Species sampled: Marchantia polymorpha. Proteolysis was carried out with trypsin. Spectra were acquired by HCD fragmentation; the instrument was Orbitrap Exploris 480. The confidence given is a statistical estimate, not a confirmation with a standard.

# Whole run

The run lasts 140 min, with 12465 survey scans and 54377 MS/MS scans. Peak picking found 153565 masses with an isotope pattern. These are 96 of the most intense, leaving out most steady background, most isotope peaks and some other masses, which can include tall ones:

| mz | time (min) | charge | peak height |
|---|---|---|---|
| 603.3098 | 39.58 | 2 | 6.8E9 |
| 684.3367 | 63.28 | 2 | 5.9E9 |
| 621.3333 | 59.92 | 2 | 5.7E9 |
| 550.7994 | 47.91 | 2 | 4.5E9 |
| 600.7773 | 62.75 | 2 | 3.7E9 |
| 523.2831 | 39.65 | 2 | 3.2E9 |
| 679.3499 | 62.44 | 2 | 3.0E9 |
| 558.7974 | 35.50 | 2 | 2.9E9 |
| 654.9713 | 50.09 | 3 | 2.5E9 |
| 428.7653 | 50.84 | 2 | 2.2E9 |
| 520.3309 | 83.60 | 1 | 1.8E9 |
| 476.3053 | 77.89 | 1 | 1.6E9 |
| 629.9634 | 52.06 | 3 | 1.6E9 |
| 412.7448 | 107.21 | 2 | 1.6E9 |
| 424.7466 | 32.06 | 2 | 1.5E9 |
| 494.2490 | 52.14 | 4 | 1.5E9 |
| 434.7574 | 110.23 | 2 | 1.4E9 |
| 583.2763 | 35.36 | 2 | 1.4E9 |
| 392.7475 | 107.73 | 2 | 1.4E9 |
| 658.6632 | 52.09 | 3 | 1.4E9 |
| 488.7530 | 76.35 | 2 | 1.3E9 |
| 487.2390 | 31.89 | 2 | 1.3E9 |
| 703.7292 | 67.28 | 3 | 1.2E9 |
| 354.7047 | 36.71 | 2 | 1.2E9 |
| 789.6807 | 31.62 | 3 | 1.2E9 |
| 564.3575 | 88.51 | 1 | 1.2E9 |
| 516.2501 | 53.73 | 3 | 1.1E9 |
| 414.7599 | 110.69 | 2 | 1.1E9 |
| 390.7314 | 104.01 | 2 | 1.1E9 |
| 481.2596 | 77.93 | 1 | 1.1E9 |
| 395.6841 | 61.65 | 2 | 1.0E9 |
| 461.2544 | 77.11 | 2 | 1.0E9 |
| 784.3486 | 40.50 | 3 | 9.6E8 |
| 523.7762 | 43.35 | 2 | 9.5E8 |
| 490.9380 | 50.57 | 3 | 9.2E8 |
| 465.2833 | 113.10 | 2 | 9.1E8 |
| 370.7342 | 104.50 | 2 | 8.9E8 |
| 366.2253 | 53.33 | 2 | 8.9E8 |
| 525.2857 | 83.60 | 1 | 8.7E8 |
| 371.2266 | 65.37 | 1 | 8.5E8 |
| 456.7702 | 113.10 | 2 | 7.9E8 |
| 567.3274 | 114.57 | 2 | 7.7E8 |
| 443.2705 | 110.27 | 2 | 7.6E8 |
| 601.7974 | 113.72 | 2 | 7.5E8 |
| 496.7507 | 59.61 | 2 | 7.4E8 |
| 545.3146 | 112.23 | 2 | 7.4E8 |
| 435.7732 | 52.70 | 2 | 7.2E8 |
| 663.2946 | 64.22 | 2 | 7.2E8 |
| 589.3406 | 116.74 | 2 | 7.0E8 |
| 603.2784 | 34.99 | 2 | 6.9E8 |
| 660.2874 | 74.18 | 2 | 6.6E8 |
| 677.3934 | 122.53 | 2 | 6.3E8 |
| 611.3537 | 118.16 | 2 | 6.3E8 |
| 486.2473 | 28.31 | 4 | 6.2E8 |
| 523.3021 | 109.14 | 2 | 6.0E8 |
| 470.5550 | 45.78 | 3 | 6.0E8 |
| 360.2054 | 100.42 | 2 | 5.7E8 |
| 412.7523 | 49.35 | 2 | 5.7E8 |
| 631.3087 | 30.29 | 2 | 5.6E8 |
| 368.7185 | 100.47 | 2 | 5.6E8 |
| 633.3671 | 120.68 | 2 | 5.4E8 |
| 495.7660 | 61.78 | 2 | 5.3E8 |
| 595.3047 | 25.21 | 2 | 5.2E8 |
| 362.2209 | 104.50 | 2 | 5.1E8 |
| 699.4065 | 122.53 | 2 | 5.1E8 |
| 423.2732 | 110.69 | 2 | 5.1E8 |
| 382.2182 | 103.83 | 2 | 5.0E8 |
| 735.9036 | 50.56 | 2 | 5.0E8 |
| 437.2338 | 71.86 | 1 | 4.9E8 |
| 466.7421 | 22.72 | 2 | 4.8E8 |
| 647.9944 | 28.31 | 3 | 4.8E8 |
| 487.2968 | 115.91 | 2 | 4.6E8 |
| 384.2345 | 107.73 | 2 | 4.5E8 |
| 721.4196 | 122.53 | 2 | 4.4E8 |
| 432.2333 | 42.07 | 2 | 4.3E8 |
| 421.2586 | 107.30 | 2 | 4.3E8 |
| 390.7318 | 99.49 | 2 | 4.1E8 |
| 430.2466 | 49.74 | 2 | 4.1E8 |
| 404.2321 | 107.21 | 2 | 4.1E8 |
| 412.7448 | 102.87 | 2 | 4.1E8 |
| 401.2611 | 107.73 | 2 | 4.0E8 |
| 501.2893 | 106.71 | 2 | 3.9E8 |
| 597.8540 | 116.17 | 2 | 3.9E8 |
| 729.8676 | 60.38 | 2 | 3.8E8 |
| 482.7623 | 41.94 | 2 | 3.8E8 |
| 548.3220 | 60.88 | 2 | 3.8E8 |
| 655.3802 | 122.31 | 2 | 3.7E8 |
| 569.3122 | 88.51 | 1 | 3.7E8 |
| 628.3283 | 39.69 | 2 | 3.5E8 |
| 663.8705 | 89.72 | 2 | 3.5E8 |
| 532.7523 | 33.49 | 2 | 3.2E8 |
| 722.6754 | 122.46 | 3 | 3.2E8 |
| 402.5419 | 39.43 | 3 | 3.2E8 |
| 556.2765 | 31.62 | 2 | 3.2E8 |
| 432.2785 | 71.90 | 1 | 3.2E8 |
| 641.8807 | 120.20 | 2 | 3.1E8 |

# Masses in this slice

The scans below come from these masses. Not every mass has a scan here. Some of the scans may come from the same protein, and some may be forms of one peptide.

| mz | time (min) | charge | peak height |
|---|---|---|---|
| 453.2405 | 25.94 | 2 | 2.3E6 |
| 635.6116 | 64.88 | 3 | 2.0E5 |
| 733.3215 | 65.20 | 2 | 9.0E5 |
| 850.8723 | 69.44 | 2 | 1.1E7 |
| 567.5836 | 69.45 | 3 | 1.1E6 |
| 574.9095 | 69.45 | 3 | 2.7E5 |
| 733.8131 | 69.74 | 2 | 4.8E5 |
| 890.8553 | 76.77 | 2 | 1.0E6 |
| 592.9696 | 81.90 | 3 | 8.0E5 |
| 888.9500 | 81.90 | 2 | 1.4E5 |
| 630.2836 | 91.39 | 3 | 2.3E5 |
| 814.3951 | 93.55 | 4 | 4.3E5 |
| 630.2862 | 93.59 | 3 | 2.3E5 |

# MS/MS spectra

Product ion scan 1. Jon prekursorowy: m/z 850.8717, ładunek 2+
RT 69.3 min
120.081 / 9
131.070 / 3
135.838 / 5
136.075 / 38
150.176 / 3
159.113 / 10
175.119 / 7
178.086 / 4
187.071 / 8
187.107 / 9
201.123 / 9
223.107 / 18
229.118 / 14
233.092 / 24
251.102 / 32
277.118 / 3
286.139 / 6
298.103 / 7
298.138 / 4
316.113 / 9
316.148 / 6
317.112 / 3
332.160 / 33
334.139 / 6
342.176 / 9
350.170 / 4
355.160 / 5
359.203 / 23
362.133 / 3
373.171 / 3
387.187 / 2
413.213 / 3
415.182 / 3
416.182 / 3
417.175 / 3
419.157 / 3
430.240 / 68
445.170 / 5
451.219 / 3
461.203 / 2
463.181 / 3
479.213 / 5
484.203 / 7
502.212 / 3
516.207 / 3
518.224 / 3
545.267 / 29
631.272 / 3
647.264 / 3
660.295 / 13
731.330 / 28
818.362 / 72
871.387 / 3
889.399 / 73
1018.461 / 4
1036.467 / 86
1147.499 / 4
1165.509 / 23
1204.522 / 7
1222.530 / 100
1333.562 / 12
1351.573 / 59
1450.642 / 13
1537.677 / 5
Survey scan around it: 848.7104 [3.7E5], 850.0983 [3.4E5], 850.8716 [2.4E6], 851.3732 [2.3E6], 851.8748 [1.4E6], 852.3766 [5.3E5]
Sequence: YSVEGEFASADDAPSR, probability 99%
From: Uncharacterized protein (Mp_4g15120, A0AAF6BA33)
Explained peaks: y_12 = 1222.530 | y_10 = 1036.467 | y_9 = 889.399 | y_8 = 818.362 | y_4 = 430.240 | y_13 = 1351.573 | immonium Y = 136.075 | b_3-H2O = 332.160 | b_2 = 251.102 | y_5 = 545.267 | y_7 = 731.330 | b_2-H2O = 233.092 | y_3 = 359.203 | y_11 = 1165.509 | a_2 = 223.107 | internal VE = 229.118 | y_14 = 1450.642 | y_6 = 660.295 | y_13-H2O = 1333.562 | internal SV-CO = 159.113 | internal SV = 187.107 | internal EGE = 316.113 | y_3-NH3 = 342.176 | immonium F = 120.081 | internal VE-CO = 201.123 | internal EG = 187.071 | internal EGE-H2O = 298.103 | y_1 = 175.119 | y_12-H2O = 1204.522 | internal GEF = 334.139 | internal VEG = 286.139 | internal SVE = 316.148 | b_4 = 479.213 | y_15 = 1537.677 | b_3 = 350.170 | y_11-H2O = 1147.499 | y_10-H2O = 1018.461 | internal SVE-H2O = 298.138 | b_6-H2O = 647.264 | internal EGEF = 463.181 | internal EF = 277.118 | b_5-H2O = 518.224 | a_4 = 451.219 | y_4-NH3 = 413.213 | y_9-H2O = 871.387 | internal SVEG = 373.171 | internal VEGE = 415.182 | b_4-H2O = 461.203

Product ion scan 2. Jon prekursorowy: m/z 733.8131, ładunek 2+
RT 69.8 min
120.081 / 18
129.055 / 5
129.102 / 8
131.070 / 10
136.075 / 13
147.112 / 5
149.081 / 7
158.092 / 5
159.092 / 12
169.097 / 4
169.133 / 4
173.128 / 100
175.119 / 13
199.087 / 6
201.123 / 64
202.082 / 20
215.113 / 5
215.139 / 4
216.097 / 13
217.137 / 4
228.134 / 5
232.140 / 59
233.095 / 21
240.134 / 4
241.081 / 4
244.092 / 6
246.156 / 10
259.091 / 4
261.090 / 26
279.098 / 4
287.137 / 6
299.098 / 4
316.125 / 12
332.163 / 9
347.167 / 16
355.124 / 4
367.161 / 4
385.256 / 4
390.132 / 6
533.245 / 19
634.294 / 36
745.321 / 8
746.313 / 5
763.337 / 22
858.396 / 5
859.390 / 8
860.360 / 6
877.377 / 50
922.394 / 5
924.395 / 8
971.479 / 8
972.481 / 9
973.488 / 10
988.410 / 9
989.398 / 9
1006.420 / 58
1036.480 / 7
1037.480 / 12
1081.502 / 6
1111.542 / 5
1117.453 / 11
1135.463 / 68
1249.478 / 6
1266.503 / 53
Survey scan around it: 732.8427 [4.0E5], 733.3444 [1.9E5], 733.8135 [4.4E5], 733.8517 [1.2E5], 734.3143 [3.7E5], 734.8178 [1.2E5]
Sequence: SLMEENETWN[Deamidated]GR, probability 99%
From: Uncharacterized protein (Mp_4g15120, A0AAF6BA33)
Explained peaks: a_2 = 173.128 | y_9 = 1135.463 | b_2 = 201.123 | y_2 = 232.140 | y_8 = 1006.420 | y_10 = 1266.503 | y_7 = 877.377 | y_5 = 634.294 | internal ME = 261.090 | y_6 = 763.337 | internal ME-CO = 233.095 | y_4 = 533.245 | y_3 = 347.167 | internal EN-CO = 216.097 | y_1 = 175.119 | immonium W = 159.092 | y_9-H2O = 1117.453 | y_8-H2O = 988.410 | b_3 = 332.163 | y_8-NH3 = 989.398 | y_6-H2O = 745.321 | y_10-NH3 = 1249.478 | internal MEE = 390.132 | internal EN = 244.092 | y_7-NH3 = 860.360 | y_2-NH3 = 215.113 | y_6-NH3 = 746.313 | y_1-NH3 = 158.092 | internal EE = 259.091 | internal EE-H2O = 241.081

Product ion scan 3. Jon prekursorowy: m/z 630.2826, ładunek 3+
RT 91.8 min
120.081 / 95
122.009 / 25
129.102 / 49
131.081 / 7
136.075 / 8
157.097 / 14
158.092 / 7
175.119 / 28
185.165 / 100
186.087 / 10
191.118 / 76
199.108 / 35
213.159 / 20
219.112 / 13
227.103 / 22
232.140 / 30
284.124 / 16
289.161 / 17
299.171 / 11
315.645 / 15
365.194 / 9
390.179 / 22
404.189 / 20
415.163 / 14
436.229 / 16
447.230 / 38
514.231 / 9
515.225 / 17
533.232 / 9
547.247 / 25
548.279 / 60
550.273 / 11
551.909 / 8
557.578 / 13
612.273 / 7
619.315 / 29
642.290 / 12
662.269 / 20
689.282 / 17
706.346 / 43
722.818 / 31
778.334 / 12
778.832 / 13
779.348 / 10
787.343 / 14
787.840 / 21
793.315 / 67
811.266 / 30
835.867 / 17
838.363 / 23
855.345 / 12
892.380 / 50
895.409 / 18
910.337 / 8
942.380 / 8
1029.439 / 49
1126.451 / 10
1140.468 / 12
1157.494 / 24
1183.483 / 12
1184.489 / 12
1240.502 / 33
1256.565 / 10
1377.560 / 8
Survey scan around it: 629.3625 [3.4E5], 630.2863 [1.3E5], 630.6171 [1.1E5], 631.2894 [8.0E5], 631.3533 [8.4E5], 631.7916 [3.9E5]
Sequence: AFPEGMVQHVMDEENR, probability 99%
From: Uncharacterized protein (Mp_4g15120, A0AAF6BA33)
Explained peaks: immonium F = 120.081 | a_2 = 191.118 | y_6 = 793.315 | y_7 = 892.380 | y_8 = 1029.439 | y_12^2+ = 722.818 | y_1 = 175.119 | y_4 = 547.247 | y_9 = 1157.494 | y_13^2+ M+1 = 787.840 | y_5 = 662.269 | y_8^2+ = 515.225 | y_14^2+ = 835.867 | y_2 = 289.161 | internal PEG = 284.124 | y_13^2+ = 787.343 | internal PEGM = 415.163 | y_14^3+ = 557.578 | b_2 = 219.112 | y_13-NH3^2+ = 778.832 | y_9-NH3 = 1140.468 | internal PEGMVQ = 642.290 | y_13-H2O^2+ = 778.334 | y_10 = 1256.565 | internal PEGMV = 514.231 | internal VQH = 365.194 | y_1-NH3 = 158.092
Further peaks fit a co-eluting peptide: VLGQLHGGPSSC[Methylthio]SATGTNR (3+), giving b_2 = 213.159 | y_4 = 447.230 | y_5 = 548.279 | y_6 = 619.315 | y_7 = 706.346 | y_8 = 855.345 | y_9 = 942.380 | y_12 = 1183.483 | y_13 = 1240.502 | y_14 = 1377.560

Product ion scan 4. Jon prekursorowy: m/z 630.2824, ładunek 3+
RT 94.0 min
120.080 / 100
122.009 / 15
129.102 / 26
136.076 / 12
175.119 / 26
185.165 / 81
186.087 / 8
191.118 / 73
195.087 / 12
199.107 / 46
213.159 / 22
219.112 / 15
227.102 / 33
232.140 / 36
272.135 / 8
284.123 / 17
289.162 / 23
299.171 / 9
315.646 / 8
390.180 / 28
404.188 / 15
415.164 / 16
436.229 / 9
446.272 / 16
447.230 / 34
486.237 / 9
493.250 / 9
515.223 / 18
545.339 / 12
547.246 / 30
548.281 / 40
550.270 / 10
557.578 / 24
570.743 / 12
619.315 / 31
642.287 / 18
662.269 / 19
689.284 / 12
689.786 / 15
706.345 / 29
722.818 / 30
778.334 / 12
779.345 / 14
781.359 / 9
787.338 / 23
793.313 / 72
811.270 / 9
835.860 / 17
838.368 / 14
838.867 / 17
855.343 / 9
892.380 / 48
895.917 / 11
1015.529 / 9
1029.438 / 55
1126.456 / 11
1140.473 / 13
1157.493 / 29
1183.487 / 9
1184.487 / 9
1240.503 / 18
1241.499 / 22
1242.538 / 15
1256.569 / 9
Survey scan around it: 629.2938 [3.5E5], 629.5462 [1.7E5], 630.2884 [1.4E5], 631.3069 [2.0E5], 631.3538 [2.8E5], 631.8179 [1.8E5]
Same precursor as scan 3, but 2 min later. Shared peaks include scan 3's y_8, y_8^2+, y_9, y_10, y_12^2+, y_13^2+, y_14^2+ and y_14^3+.
Sequence: AFPEGMVQHVMDEENR, probability 99%
From: Uncharacterized protein (Mp_4g15120, A0AAF6BA33)
Explained peaks: immonium F = 120.080 | a_2 = 191.118 | y_6 = 793.313 | y_8 = 1029.438 | y_7 = 892.380 | internal PE-CO = 199.107 | internal PE = 227.102 | y_12^2+ = 722.818 | y_4 = 547.246 | y_9 = 1157.493 | y_1 = 175.119 | y_14^3+ = 557.578 | y_2 = 289.162 | y_13^2+ = 787.338 | y_5 = 662.269 | internal PEGMVQ = 642.287 | y_8^2+ = 515.223 | y_14^2+ = 835.860 | internal PEG = 284.123 | internal PEGM = 415.164 | b_2 = 219.112 | y_9-NH3 = 1140.473 | y_13-H2O^2+ = 778.334 | y_9-NH3^2+ = 570.743 | y_10 = 1256.569 | y_2-NH3 = 272.135
Further peaks fit a co-eluting peptide: VLGQLHGGPSSC[Methylthio]SATGTNR (3+), giving b_2 = 213.159 | y_4 = 447.230 | y_5 = 548.281 | y_6 = 619.315 | y_7 = 706.345 | y_8 = 855.343 | y_11 = 1126.456 | y_12 = 1183.487 | y_13 = 1240.503

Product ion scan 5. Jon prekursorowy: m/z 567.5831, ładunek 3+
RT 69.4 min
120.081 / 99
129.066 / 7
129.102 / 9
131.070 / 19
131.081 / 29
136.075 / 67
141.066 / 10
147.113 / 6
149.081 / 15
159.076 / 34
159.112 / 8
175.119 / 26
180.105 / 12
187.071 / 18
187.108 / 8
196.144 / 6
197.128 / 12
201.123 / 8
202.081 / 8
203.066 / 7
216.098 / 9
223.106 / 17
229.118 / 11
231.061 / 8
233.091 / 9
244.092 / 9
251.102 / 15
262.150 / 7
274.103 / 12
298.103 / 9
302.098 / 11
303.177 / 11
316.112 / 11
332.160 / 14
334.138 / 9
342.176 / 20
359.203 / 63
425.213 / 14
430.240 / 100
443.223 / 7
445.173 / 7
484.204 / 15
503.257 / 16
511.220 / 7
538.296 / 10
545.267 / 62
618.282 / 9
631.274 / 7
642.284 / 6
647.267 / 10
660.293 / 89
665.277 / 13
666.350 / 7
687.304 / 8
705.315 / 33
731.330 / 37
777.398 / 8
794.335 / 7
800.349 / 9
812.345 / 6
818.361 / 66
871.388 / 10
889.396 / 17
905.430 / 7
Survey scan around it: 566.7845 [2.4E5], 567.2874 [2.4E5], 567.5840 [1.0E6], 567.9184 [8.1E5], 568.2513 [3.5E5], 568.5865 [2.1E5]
Same neutral mass as scan 1, at another charge and at about the same time. The peaks in common include scan 1's y_1, y_3, y_4, y_5, y_6, y_7, y_8 and y_9.
Sequence: YSVEGEFASADDAPSR, probability 99%
From: Uncharacterized protein (Mp_4g15120, A0AAF6BA33)
Explained peaks: y_4 = 430.240 | immonium F = 120.081 | y_6 = 660.293 | immonium Y = 136.075 | y_8 = 818.361 | y_3 = 359.203 | y_5 = 545.267 | y_7 = 731.330 | internal AS = 159.076 | internal AS-CO = 131.081 | y_1 = 175.119 | y_3-NH3 = 342.176 | internal EG = 187.071 | y_9 = 889.396 | a_2 = 223.106 | b_2 = 251.102 | b_3-H2O = 332.160 | b_6 = 665.277 | y_3^2+ = 180.105 | internal SAD = 274.103 | internal ADD = 302.098 | internal VE = 229.118 | internal EGE = 316.112 | b_6-H2O = 647.267 | internal AS-H2O = 141.066 | y_9-H2O = 871.388 | y_8-H2O = 800.349 | internal GEF = 334.138 | internal EGE-H2O = 298.103 | b_2-H2O = 233.091 | internal SV-CO = 159.112 | internal DD = 231.061 | internal SV = 187.108 | internal VE-CO = 201.123 | internal DD-CO = 203.066 | y_2 = 262.150 | b_7-H2O = 794.335 | b_7 = 812.345 | y_6-H2O = 642.284

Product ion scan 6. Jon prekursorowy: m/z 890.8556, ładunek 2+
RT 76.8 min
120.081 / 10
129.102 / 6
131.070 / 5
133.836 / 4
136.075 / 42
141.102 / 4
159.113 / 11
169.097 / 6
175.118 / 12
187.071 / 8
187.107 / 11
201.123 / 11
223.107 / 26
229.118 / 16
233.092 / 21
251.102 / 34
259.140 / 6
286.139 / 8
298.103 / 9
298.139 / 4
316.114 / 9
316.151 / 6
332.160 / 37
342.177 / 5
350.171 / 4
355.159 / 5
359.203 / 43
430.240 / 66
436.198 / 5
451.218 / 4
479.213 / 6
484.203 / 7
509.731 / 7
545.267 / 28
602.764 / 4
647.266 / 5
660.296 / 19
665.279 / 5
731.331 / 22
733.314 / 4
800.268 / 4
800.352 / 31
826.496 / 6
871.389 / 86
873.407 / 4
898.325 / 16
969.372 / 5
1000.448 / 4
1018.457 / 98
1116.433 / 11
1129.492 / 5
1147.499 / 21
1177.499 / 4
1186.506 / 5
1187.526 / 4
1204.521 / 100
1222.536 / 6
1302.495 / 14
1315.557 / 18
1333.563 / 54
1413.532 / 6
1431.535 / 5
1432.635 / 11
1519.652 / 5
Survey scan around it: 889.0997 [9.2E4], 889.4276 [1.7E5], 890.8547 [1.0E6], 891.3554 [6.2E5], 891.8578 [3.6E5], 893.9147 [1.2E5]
Compared with scan 1, this peptide measures about 79.97 Da heavier. Recurring here: that scan's b_3, b_4, y_1, y_3, y_4, y_5, y_6 and y_7. Shifted by that mass: scan 1's y_8 to 898.325, y_9 to 969.372, y_10 to 1116.433, y_12 to 1302.495, y_13 to 1431.535.
Sequence: YSVEGEFAS[Phospho]ADDAPSR, probability 99%
From: Uncharacterized protein (Mp_4g15120, A0AAF6BA33)
Explained peaks: y_12-H3PO4 = 1204.521 | y_10-H3PO4 = 1018.457 | y_9-H3PO4 = 871.389 | y_4 = 430.240 | y_13-H3PO4 = 1333.563 | y_3 = 359.203 | immonium Y = 136.075 | b_3-H2O = 332.160 | b_2 = 251.102 | y_8-H3PO4 = 800.352 | y_5 = 545.267 | a_2 = 223.107 | y_7 = 731.331 | b_2-H2O = 233.092 | y_11-H3PO4 = 1147.499 | y_6 = 660.296 | y_8 = 898.325 | internal VE = 229.118 | y_12 = 1302.495 | y_1 = 175.118 | internal SV = 187.107 | y_10 = 1116.433 | internal SV-CO = 159.113 | internal VE-CO = 201.123 | y_14-H3PO4 = 1432.635 | immonium F = 120.081 | internal EGE = 316.114 | internal EGE-H2O = 298.103 | internal EG = 187.071 | internal VEG = 286.139 | y_10-H3PO4^2+ = 509.731 | y_13-H2O = 1413.532 | internal SVE = 316.151 | internal AP = 169.097 | b_4 = 479.213 | y_13 = 1431.535 | b_6 = 665.279 | y_9-H3PO4^2+ = 436.198 | y_15-H3PO4 = 1519.652 | y_3-NH3 = 342.177 | b_6-H2O = 647.266 | y_9 = 969.372 | internal SVE-H2O = 298.139 | internal AP-CO = 141.102 | y_12-H3PO4^2+ = 602.764 | a_4 = 451.218 | b_3 = 350.171

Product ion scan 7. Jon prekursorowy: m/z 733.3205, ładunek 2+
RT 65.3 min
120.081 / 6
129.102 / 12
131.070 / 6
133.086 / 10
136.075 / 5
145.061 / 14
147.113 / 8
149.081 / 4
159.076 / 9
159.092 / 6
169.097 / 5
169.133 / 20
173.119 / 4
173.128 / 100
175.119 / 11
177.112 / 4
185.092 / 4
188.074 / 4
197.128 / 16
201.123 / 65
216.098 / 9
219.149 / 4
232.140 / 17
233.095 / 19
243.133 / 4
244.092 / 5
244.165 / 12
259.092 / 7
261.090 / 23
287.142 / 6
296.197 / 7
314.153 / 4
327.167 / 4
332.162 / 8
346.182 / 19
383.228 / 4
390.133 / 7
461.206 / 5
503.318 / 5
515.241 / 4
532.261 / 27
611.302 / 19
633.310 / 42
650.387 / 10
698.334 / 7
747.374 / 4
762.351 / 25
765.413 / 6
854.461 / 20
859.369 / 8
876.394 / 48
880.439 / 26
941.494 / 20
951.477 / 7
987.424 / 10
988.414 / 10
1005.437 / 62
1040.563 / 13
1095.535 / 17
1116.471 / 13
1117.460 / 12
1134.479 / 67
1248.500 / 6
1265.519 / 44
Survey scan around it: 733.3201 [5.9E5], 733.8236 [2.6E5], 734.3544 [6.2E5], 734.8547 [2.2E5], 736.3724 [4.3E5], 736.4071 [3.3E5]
Against scan 2, the neutral mass is about 0.99 Da lighter. The peaks in common include scan 2's b_2, b_3, y_1 and y_2. Moved by the same mass: that scan's y_3 to 346.182, y_4 to 532.261, y_5 to 633.310, y_6 to 762.351, y_7 to 876.394.
Sequence: SLMEENETWNGR, probability 99%
From: Uncharacterized protein (Mp_4g15120, A0AAF6BA33)
Explained peaks: a_2 = 173.128 | y_9 = 1134.479 | b_2 = 201.123 | y_8 = 1005.437 | y_7 = 876.394 | y_10 = 1265.519 | y_5 = 633.310 | y_4 = 532.261 | y_6 = 762.351 | internal ME = 261.090 | internal ME-CO = 233.095 | y_3 = 346.182 | y_2 = 232.140 | y_9-H2O = 1116.471 | y_9-NH3 = 1117.460 | y_1 = 175.119 | y_8-NH3 = 988.414 | y_8-H2O = 987.424 | internal EN-CO = 216.098 | y_7-NH3 = 859.369 | b_3 = 332.162 | internal MEE = 390.133 | internal EE = 259.092 | immonium W = 159.092 | y_10-NH3 = 1248.500 | b_4 = 461.206 | internal EN = 244.092 | b_3-H2O = 314.153 | y_4-NH3 = 515.241

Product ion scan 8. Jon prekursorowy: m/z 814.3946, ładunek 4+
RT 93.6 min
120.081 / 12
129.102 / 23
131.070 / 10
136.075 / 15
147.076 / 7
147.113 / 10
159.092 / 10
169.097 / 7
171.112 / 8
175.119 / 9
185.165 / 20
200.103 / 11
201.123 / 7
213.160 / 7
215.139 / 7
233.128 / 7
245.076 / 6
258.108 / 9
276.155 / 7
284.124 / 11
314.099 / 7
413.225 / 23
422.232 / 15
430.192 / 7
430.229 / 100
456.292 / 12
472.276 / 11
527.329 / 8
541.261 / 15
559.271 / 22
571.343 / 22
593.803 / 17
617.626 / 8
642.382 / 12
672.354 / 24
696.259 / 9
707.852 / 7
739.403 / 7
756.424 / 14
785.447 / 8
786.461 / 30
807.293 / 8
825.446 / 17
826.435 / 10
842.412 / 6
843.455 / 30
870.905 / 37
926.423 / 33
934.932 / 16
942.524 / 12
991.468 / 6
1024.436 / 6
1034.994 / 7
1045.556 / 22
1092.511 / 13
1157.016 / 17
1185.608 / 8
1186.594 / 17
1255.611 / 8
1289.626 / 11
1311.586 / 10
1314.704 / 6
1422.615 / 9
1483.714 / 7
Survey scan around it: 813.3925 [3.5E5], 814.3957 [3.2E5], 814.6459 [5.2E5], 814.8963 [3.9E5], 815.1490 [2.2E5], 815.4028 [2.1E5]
Sequence: KTEIVANSVEDSLQGAEGHDEPYIIEPGEK, probability 99%
From: Uncharacterized protein (Mp_4g15120, A0AAF6BA33)
Explained peaks: y_4 = 430.229 | y_16^2+ = 870.905 | y_17-NH3^2+ = 926.423 | b_8 = 843.455 | y_6 = 672.354 | b_8-H2O^2+ = 413.225 | y_1-H2O = 129.102 | b_5 = 571.343 | y_5 = 559.271 | y_9 = 1045.556 | internal IV-CO = 185.165 | b_11 = 1186.594 | b_8-H2O = 825.446 | b_11^2+ = 593.803 | y_17^2+ = 934.932 | y_5-H2O = 541.261 | immonium Y = 136.075 | b_8^2+ = 422.232 | b_7 = 756.424 | y_20^2+ = 1092.511 | b_9 = 942.524 | b_6 = 642.382 | b_4 = 472.276 | internal EPG = 284.124 | y_11 = 1289.626 | y_1 = 147.113 | b_8-NH3 = 826.435 | internal GAE = 258.108 | b_12-H2O = 1255.611 | internal VA = 171.112 | y_7 = 785.447 | internal SL = 201.123 | b_7-NH3 = 739.403 | internal IV = 213.160 | internal NSVE = 430.192 | y_2 = 276.155 | y_13 = 1483.714 | y_19^2+ = 1034.994 | internal ED = 245.076 | y_18^2+ = 991.468

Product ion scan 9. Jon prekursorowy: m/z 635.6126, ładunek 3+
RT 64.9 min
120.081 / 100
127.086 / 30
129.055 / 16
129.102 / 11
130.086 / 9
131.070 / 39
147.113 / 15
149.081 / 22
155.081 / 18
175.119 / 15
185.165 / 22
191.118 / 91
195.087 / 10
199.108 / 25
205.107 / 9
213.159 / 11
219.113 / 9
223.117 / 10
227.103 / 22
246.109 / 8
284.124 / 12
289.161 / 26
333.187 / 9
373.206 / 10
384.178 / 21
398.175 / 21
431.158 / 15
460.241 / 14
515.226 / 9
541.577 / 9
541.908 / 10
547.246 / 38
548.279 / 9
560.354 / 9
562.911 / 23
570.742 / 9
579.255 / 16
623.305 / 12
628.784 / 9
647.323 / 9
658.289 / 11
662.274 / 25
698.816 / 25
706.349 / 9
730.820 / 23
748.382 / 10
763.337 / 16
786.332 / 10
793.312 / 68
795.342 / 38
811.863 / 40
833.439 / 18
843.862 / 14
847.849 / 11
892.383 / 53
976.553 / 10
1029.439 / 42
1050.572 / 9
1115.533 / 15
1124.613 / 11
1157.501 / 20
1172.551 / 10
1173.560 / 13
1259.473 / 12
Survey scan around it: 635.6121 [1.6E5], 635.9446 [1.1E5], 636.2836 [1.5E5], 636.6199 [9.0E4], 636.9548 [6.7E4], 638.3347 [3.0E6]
Relative to scan 3, this peptide measures about 15.99 Da heavier. The peaks in common include that scan's y_2, y_4, y_5, y_6, y_7, y_8, y_8^2+ and y_9. Shifted by that mass, divided by the ion's charge: that scan's y_12^2+ to 730.820, y_13^2+ to 795.342, y_14^2+ to 843.862, y_14^3+ to 562.911.
Sequence: AFPEGM[Oxidation]VQHVMDEENR, probability 99%
From: Uncharacterized protein (Mp_4g15120, A0AAF6BA33)
Explained peaks: immonium F = 120.081 | a_2 = 191.118 | y_6 = 793.312 | y_7 = 892.383 | y_8 = 1029.439 | y_14-CH4SO^2+ = 811.863 | y_13^2+ = 795.342 | y_4 = 547.246 | y_2 = 289.161 | internal PE-CO = 199.108 | y_5 = 662.274 | y_12-CH4SO^2+ = 698.816 | y_12^2+ = 730.820 | y_14^3+ = 562.911 | internal PE = 227.103 | y_9 = 1157.501 | y_9^2+ = 579.255 | y_13-CH4SO^2+ = 763.337 | y_1 = 175.119 | internal PEGM[Oxidation] = 431.158 | y_14^2+ = 843.862 | internal PEG = 284.124 | internal PEGM[Oxidation]VQ = 658.289 | y_13-H2O^2+ = 786.332 | b_2 = 219.113 | y_10^2+ = 628.784 | y_8^2+ = 515.226 | y_9-NH3^2+ = 570.742

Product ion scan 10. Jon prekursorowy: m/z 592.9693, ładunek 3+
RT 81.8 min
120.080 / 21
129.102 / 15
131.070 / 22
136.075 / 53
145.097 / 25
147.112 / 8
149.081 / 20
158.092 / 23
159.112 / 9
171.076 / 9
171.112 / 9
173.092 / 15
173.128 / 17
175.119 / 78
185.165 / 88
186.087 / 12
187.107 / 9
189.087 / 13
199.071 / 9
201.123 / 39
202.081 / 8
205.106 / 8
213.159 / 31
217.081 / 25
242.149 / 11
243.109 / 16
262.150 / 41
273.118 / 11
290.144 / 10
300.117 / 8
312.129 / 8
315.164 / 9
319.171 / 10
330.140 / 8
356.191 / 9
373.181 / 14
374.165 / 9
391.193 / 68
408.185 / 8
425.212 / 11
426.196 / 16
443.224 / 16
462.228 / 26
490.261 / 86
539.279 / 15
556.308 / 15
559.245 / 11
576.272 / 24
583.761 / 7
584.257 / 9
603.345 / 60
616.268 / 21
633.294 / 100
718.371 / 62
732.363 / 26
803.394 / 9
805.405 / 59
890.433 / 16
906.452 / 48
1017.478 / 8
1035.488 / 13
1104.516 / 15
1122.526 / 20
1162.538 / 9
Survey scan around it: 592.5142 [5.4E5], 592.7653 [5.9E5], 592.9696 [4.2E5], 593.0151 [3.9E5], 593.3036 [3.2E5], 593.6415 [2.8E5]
Sequence: LSNAGLVSETSDIVTDR, probability 99%
From: Uncharacterized protein (Mp_4g15120, A0AAF6BA33)
Explained peaks: internal LV-CO = 185.165 | y_4 = 490.261 | y_1 = 175.119 | y_3 = 391.193 | y_6 = 718.371 | y_5 = 603.345 | y_7 = 805.405 | y_8 = 906.452 | b_2 = 201.123 | internal LV = 213.159 | internal SE = 217.081 | y_1-NH3 = 158.092 | y_10 = 1122.526 | a_2 = 173.128 | b_5-NH3 = 426.196 | internal NAG = 243.109 | b_5 = 443.224 | b_6-NH3 = 539.279 | b_6 = 556.308 | y_10-H2O = 1104.516 | y_3-H2O = 373.181 | y_9 = 1035.488 | internal TS = 189.087 | internal NA = 186.087 | internal AGL = 242.149 | y_2-NH3 = 273.118 | b_5-H2O = 425.212 | y_2 = 290.144 | internal VS-CO = 159.112 | y_3-NH3 = 374.165 | internal SE-H2O = 199.071 | internal GL = 171.112 | b_3 = 315.164 | internal NAGL = 356.191 | internal TS-H2O = 171.076 | internal VS = 187.107 | y_9-H2O = 1017.478 | internal SN = 202.081 | internal SNAG = 330.140

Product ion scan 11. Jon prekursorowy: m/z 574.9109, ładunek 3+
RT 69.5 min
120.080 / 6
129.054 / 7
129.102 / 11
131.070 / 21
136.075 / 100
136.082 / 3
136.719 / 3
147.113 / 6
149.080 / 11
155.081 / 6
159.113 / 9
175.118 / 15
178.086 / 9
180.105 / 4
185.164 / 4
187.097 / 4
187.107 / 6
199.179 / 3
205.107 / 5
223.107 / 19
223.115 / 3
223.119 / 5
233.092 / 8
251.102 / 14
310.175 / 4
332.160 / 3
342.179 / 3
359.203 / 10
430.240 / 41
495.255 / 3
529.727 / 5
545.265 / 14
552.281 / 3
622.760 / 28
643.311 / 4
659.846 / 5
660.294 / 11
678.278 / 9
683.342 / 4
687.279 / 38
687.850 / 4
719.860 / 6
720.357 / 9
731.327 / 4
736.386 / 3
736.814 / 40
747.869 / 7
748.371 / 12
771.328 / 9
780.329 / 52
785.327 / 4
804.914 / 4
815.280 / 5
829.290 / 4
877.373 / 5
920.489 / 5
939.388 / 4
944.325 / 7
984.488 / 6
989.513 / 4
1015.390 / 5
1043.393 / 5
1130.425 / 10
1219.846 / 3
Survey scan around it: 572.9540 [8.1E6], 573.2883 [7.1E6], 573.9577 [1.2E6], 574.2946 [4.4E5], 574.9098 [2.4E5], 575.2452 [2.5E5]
Against scan 1, this peptide measures about 21.98 Da heavier. Recurring here: scan 1's b_2, y_1, y_3, y_4, y_5, y_6 and y_7.
Sequence: YSVEGEFASADDAPSR + a sodium ion in place of a proton (+21.982 Da) (site open), probability 90%
From: Uncharacterized protein (Mp_4g15120, A0AAF6BA33)
Explained peaks: immonium Y = 136.075 | y_15^2+ = 780.329 | y_4 = 430.240 | y_14^2+ = 736.814 | y_13^2+ = 687.279 | y_12^2+ = 622.760 | a_2 = 223.107 | y_1 = 175.118 | y_5 = 545.265 | b_2 = 251.102 | y_6 = 660.294 | y_3 = 359.203 | internal SV-CO = 159.113 | y_15-H2O^2+ = 771.328 | y_13-H2O^2+ = 678.278 | b_2-H2O = 233.092 | immonium F = 120.080 | internal SV = 187.107 | y_7 = 731.327 | y_3^2+ = 180.105 | b_3-H2O = 332.160 | y_3-NH3 = 342.179

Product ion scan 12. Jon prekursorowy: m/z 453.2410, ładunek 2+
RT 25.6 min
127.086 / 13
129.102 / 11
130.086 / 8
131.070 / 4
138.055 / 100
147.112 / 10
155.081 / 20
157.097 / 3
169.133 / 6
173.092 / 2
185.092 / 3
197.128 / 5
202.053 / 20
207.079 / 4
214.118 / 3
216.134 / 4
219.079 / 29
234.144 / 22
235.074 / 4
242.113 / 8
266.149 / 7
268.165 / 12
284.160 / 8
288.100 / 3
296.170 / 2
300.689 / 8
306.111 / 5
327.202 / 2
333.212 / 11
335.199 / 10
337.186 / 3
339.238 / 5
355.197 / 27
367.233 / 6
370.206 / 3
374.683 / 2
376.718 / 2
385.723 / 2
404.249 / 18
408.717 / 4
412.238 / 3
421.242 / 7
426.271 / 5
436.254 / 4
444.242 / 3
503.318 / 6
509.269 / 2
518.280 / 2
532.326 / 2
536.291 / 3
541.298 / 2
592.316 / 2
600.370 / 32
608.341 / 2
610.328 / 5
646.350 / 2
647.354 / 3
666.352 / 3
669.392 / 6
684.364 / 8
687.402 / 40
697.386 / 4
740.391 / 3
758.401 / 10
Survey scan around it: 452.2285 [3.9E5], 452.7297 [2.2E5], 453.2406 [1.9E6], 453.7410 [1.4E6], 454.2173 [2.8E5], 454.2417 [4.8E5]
Sequence: AM[Oxidation]SPVAVSK, probability 99%
From: Uncharacterized protein (Mp_4g15120, A0AAF6BA33)
Explained peaks: y_7 = 687.402 | y_6 = 600.370 | b_2 = 219.079 | internal SPVA = 355.197 | y_2 = 234.144 | b_2-CH4SO = 155.081 | y_4 = 404.249 | internal PVA = 268.165 | y_3 = 333.212 | y_1-H2O = 129.102 | y_1 = 147.112 | y_7-H2O^2+ = 335.199 | internal SPV = 284.160 | b_3-CH4SO = 242.113 | y_1-NH3 = 130.086 | y_6^2+ = 300.689 | internal SPV-H2O = 266.149 | precursor-CH4SO^2+ = 421.242 | y_7-H2O = 669.392 | y_5 = 503.318 | internal PVAV = 367.233 | b_3 = 306.111 | y_8-H2O^2+ = 408.717 | y_2-H2O = 216.134 | b_3-H2O = 288.100 | b_6-CH4SO = 509.269 | b_7-CH4SO = 608.341

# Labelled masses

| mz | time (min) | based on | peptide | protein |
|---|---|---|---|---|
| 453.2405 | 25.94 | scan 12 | AM[Oxidation]SPVAVSK | Uncharacterized protein (A0AAF6BA33) |
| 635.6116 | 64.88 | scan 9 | AFPEGM[Oxidation]VQHVMDEENR | Uncharacterized protein (A0AAF6BA33) |
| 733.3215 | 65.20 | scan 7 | SLMEENETWNGR | Uncharacterized protein (A0AAF6BA33) |
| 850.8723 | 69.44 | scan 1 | YSVEGEFASADDAPSR | Uncharacterized protein (A0AAF6BA33) |
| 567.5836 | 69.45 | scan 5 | YSVEGEFASADDAPSR | Uncharacterized protein (A0AAF6BA33) |
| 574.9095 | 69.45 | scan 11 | YSVEGEFASADDAPSR + a sodium ion in place of a proton (+21.982 Da) (site open) | Uncharacterized protein (A0AAF6BA33) |
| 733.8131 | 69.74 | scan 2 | SLMEENETWN[Deamidated]GR | Uncharacterized protein (A0AAF6BA33) |
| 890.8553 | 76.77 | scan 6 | YSVEGEFAS[Phospho]ADDAPSR | Uncharacterized protein (A0AAF6BA33) |
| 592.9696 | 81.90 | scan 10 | LSNAGLVSETSDIVTDR | Uncharacterized protein (A0AAF6BA33) |
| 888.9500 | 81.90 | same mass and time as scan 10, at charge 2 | LSNAGLVSETSDIVTDR | Uncharacterized protein (A0AAF6BA33) |
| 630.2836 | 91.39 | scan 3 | AFPEGMVQHVMDEENR | Uncharacterized protein (A0AAF6BA33) |
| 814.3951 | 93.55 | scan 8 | KTEIVANSVEDSLQGAEGHDEPYIIEPGEK | Uncharacterized protein (A0AAF6BA33) |
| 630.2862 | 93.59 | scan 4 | AFPEGMVQHVMDEENR | Uncharacterized protein (A0AAF6BA33) |

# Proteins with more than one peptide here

- Scans 1, 2, 3, 4, 5, 6, 7, 8, 9, 10, 11 and 12: 6 peptides of Uncharacterized protein (Mp_4g15120, A0AAF6BA33). These scans cover residues 948-977, 1006-1017, 1067-1082, 1088-1104 and 1113-1137 of its 1483 residues.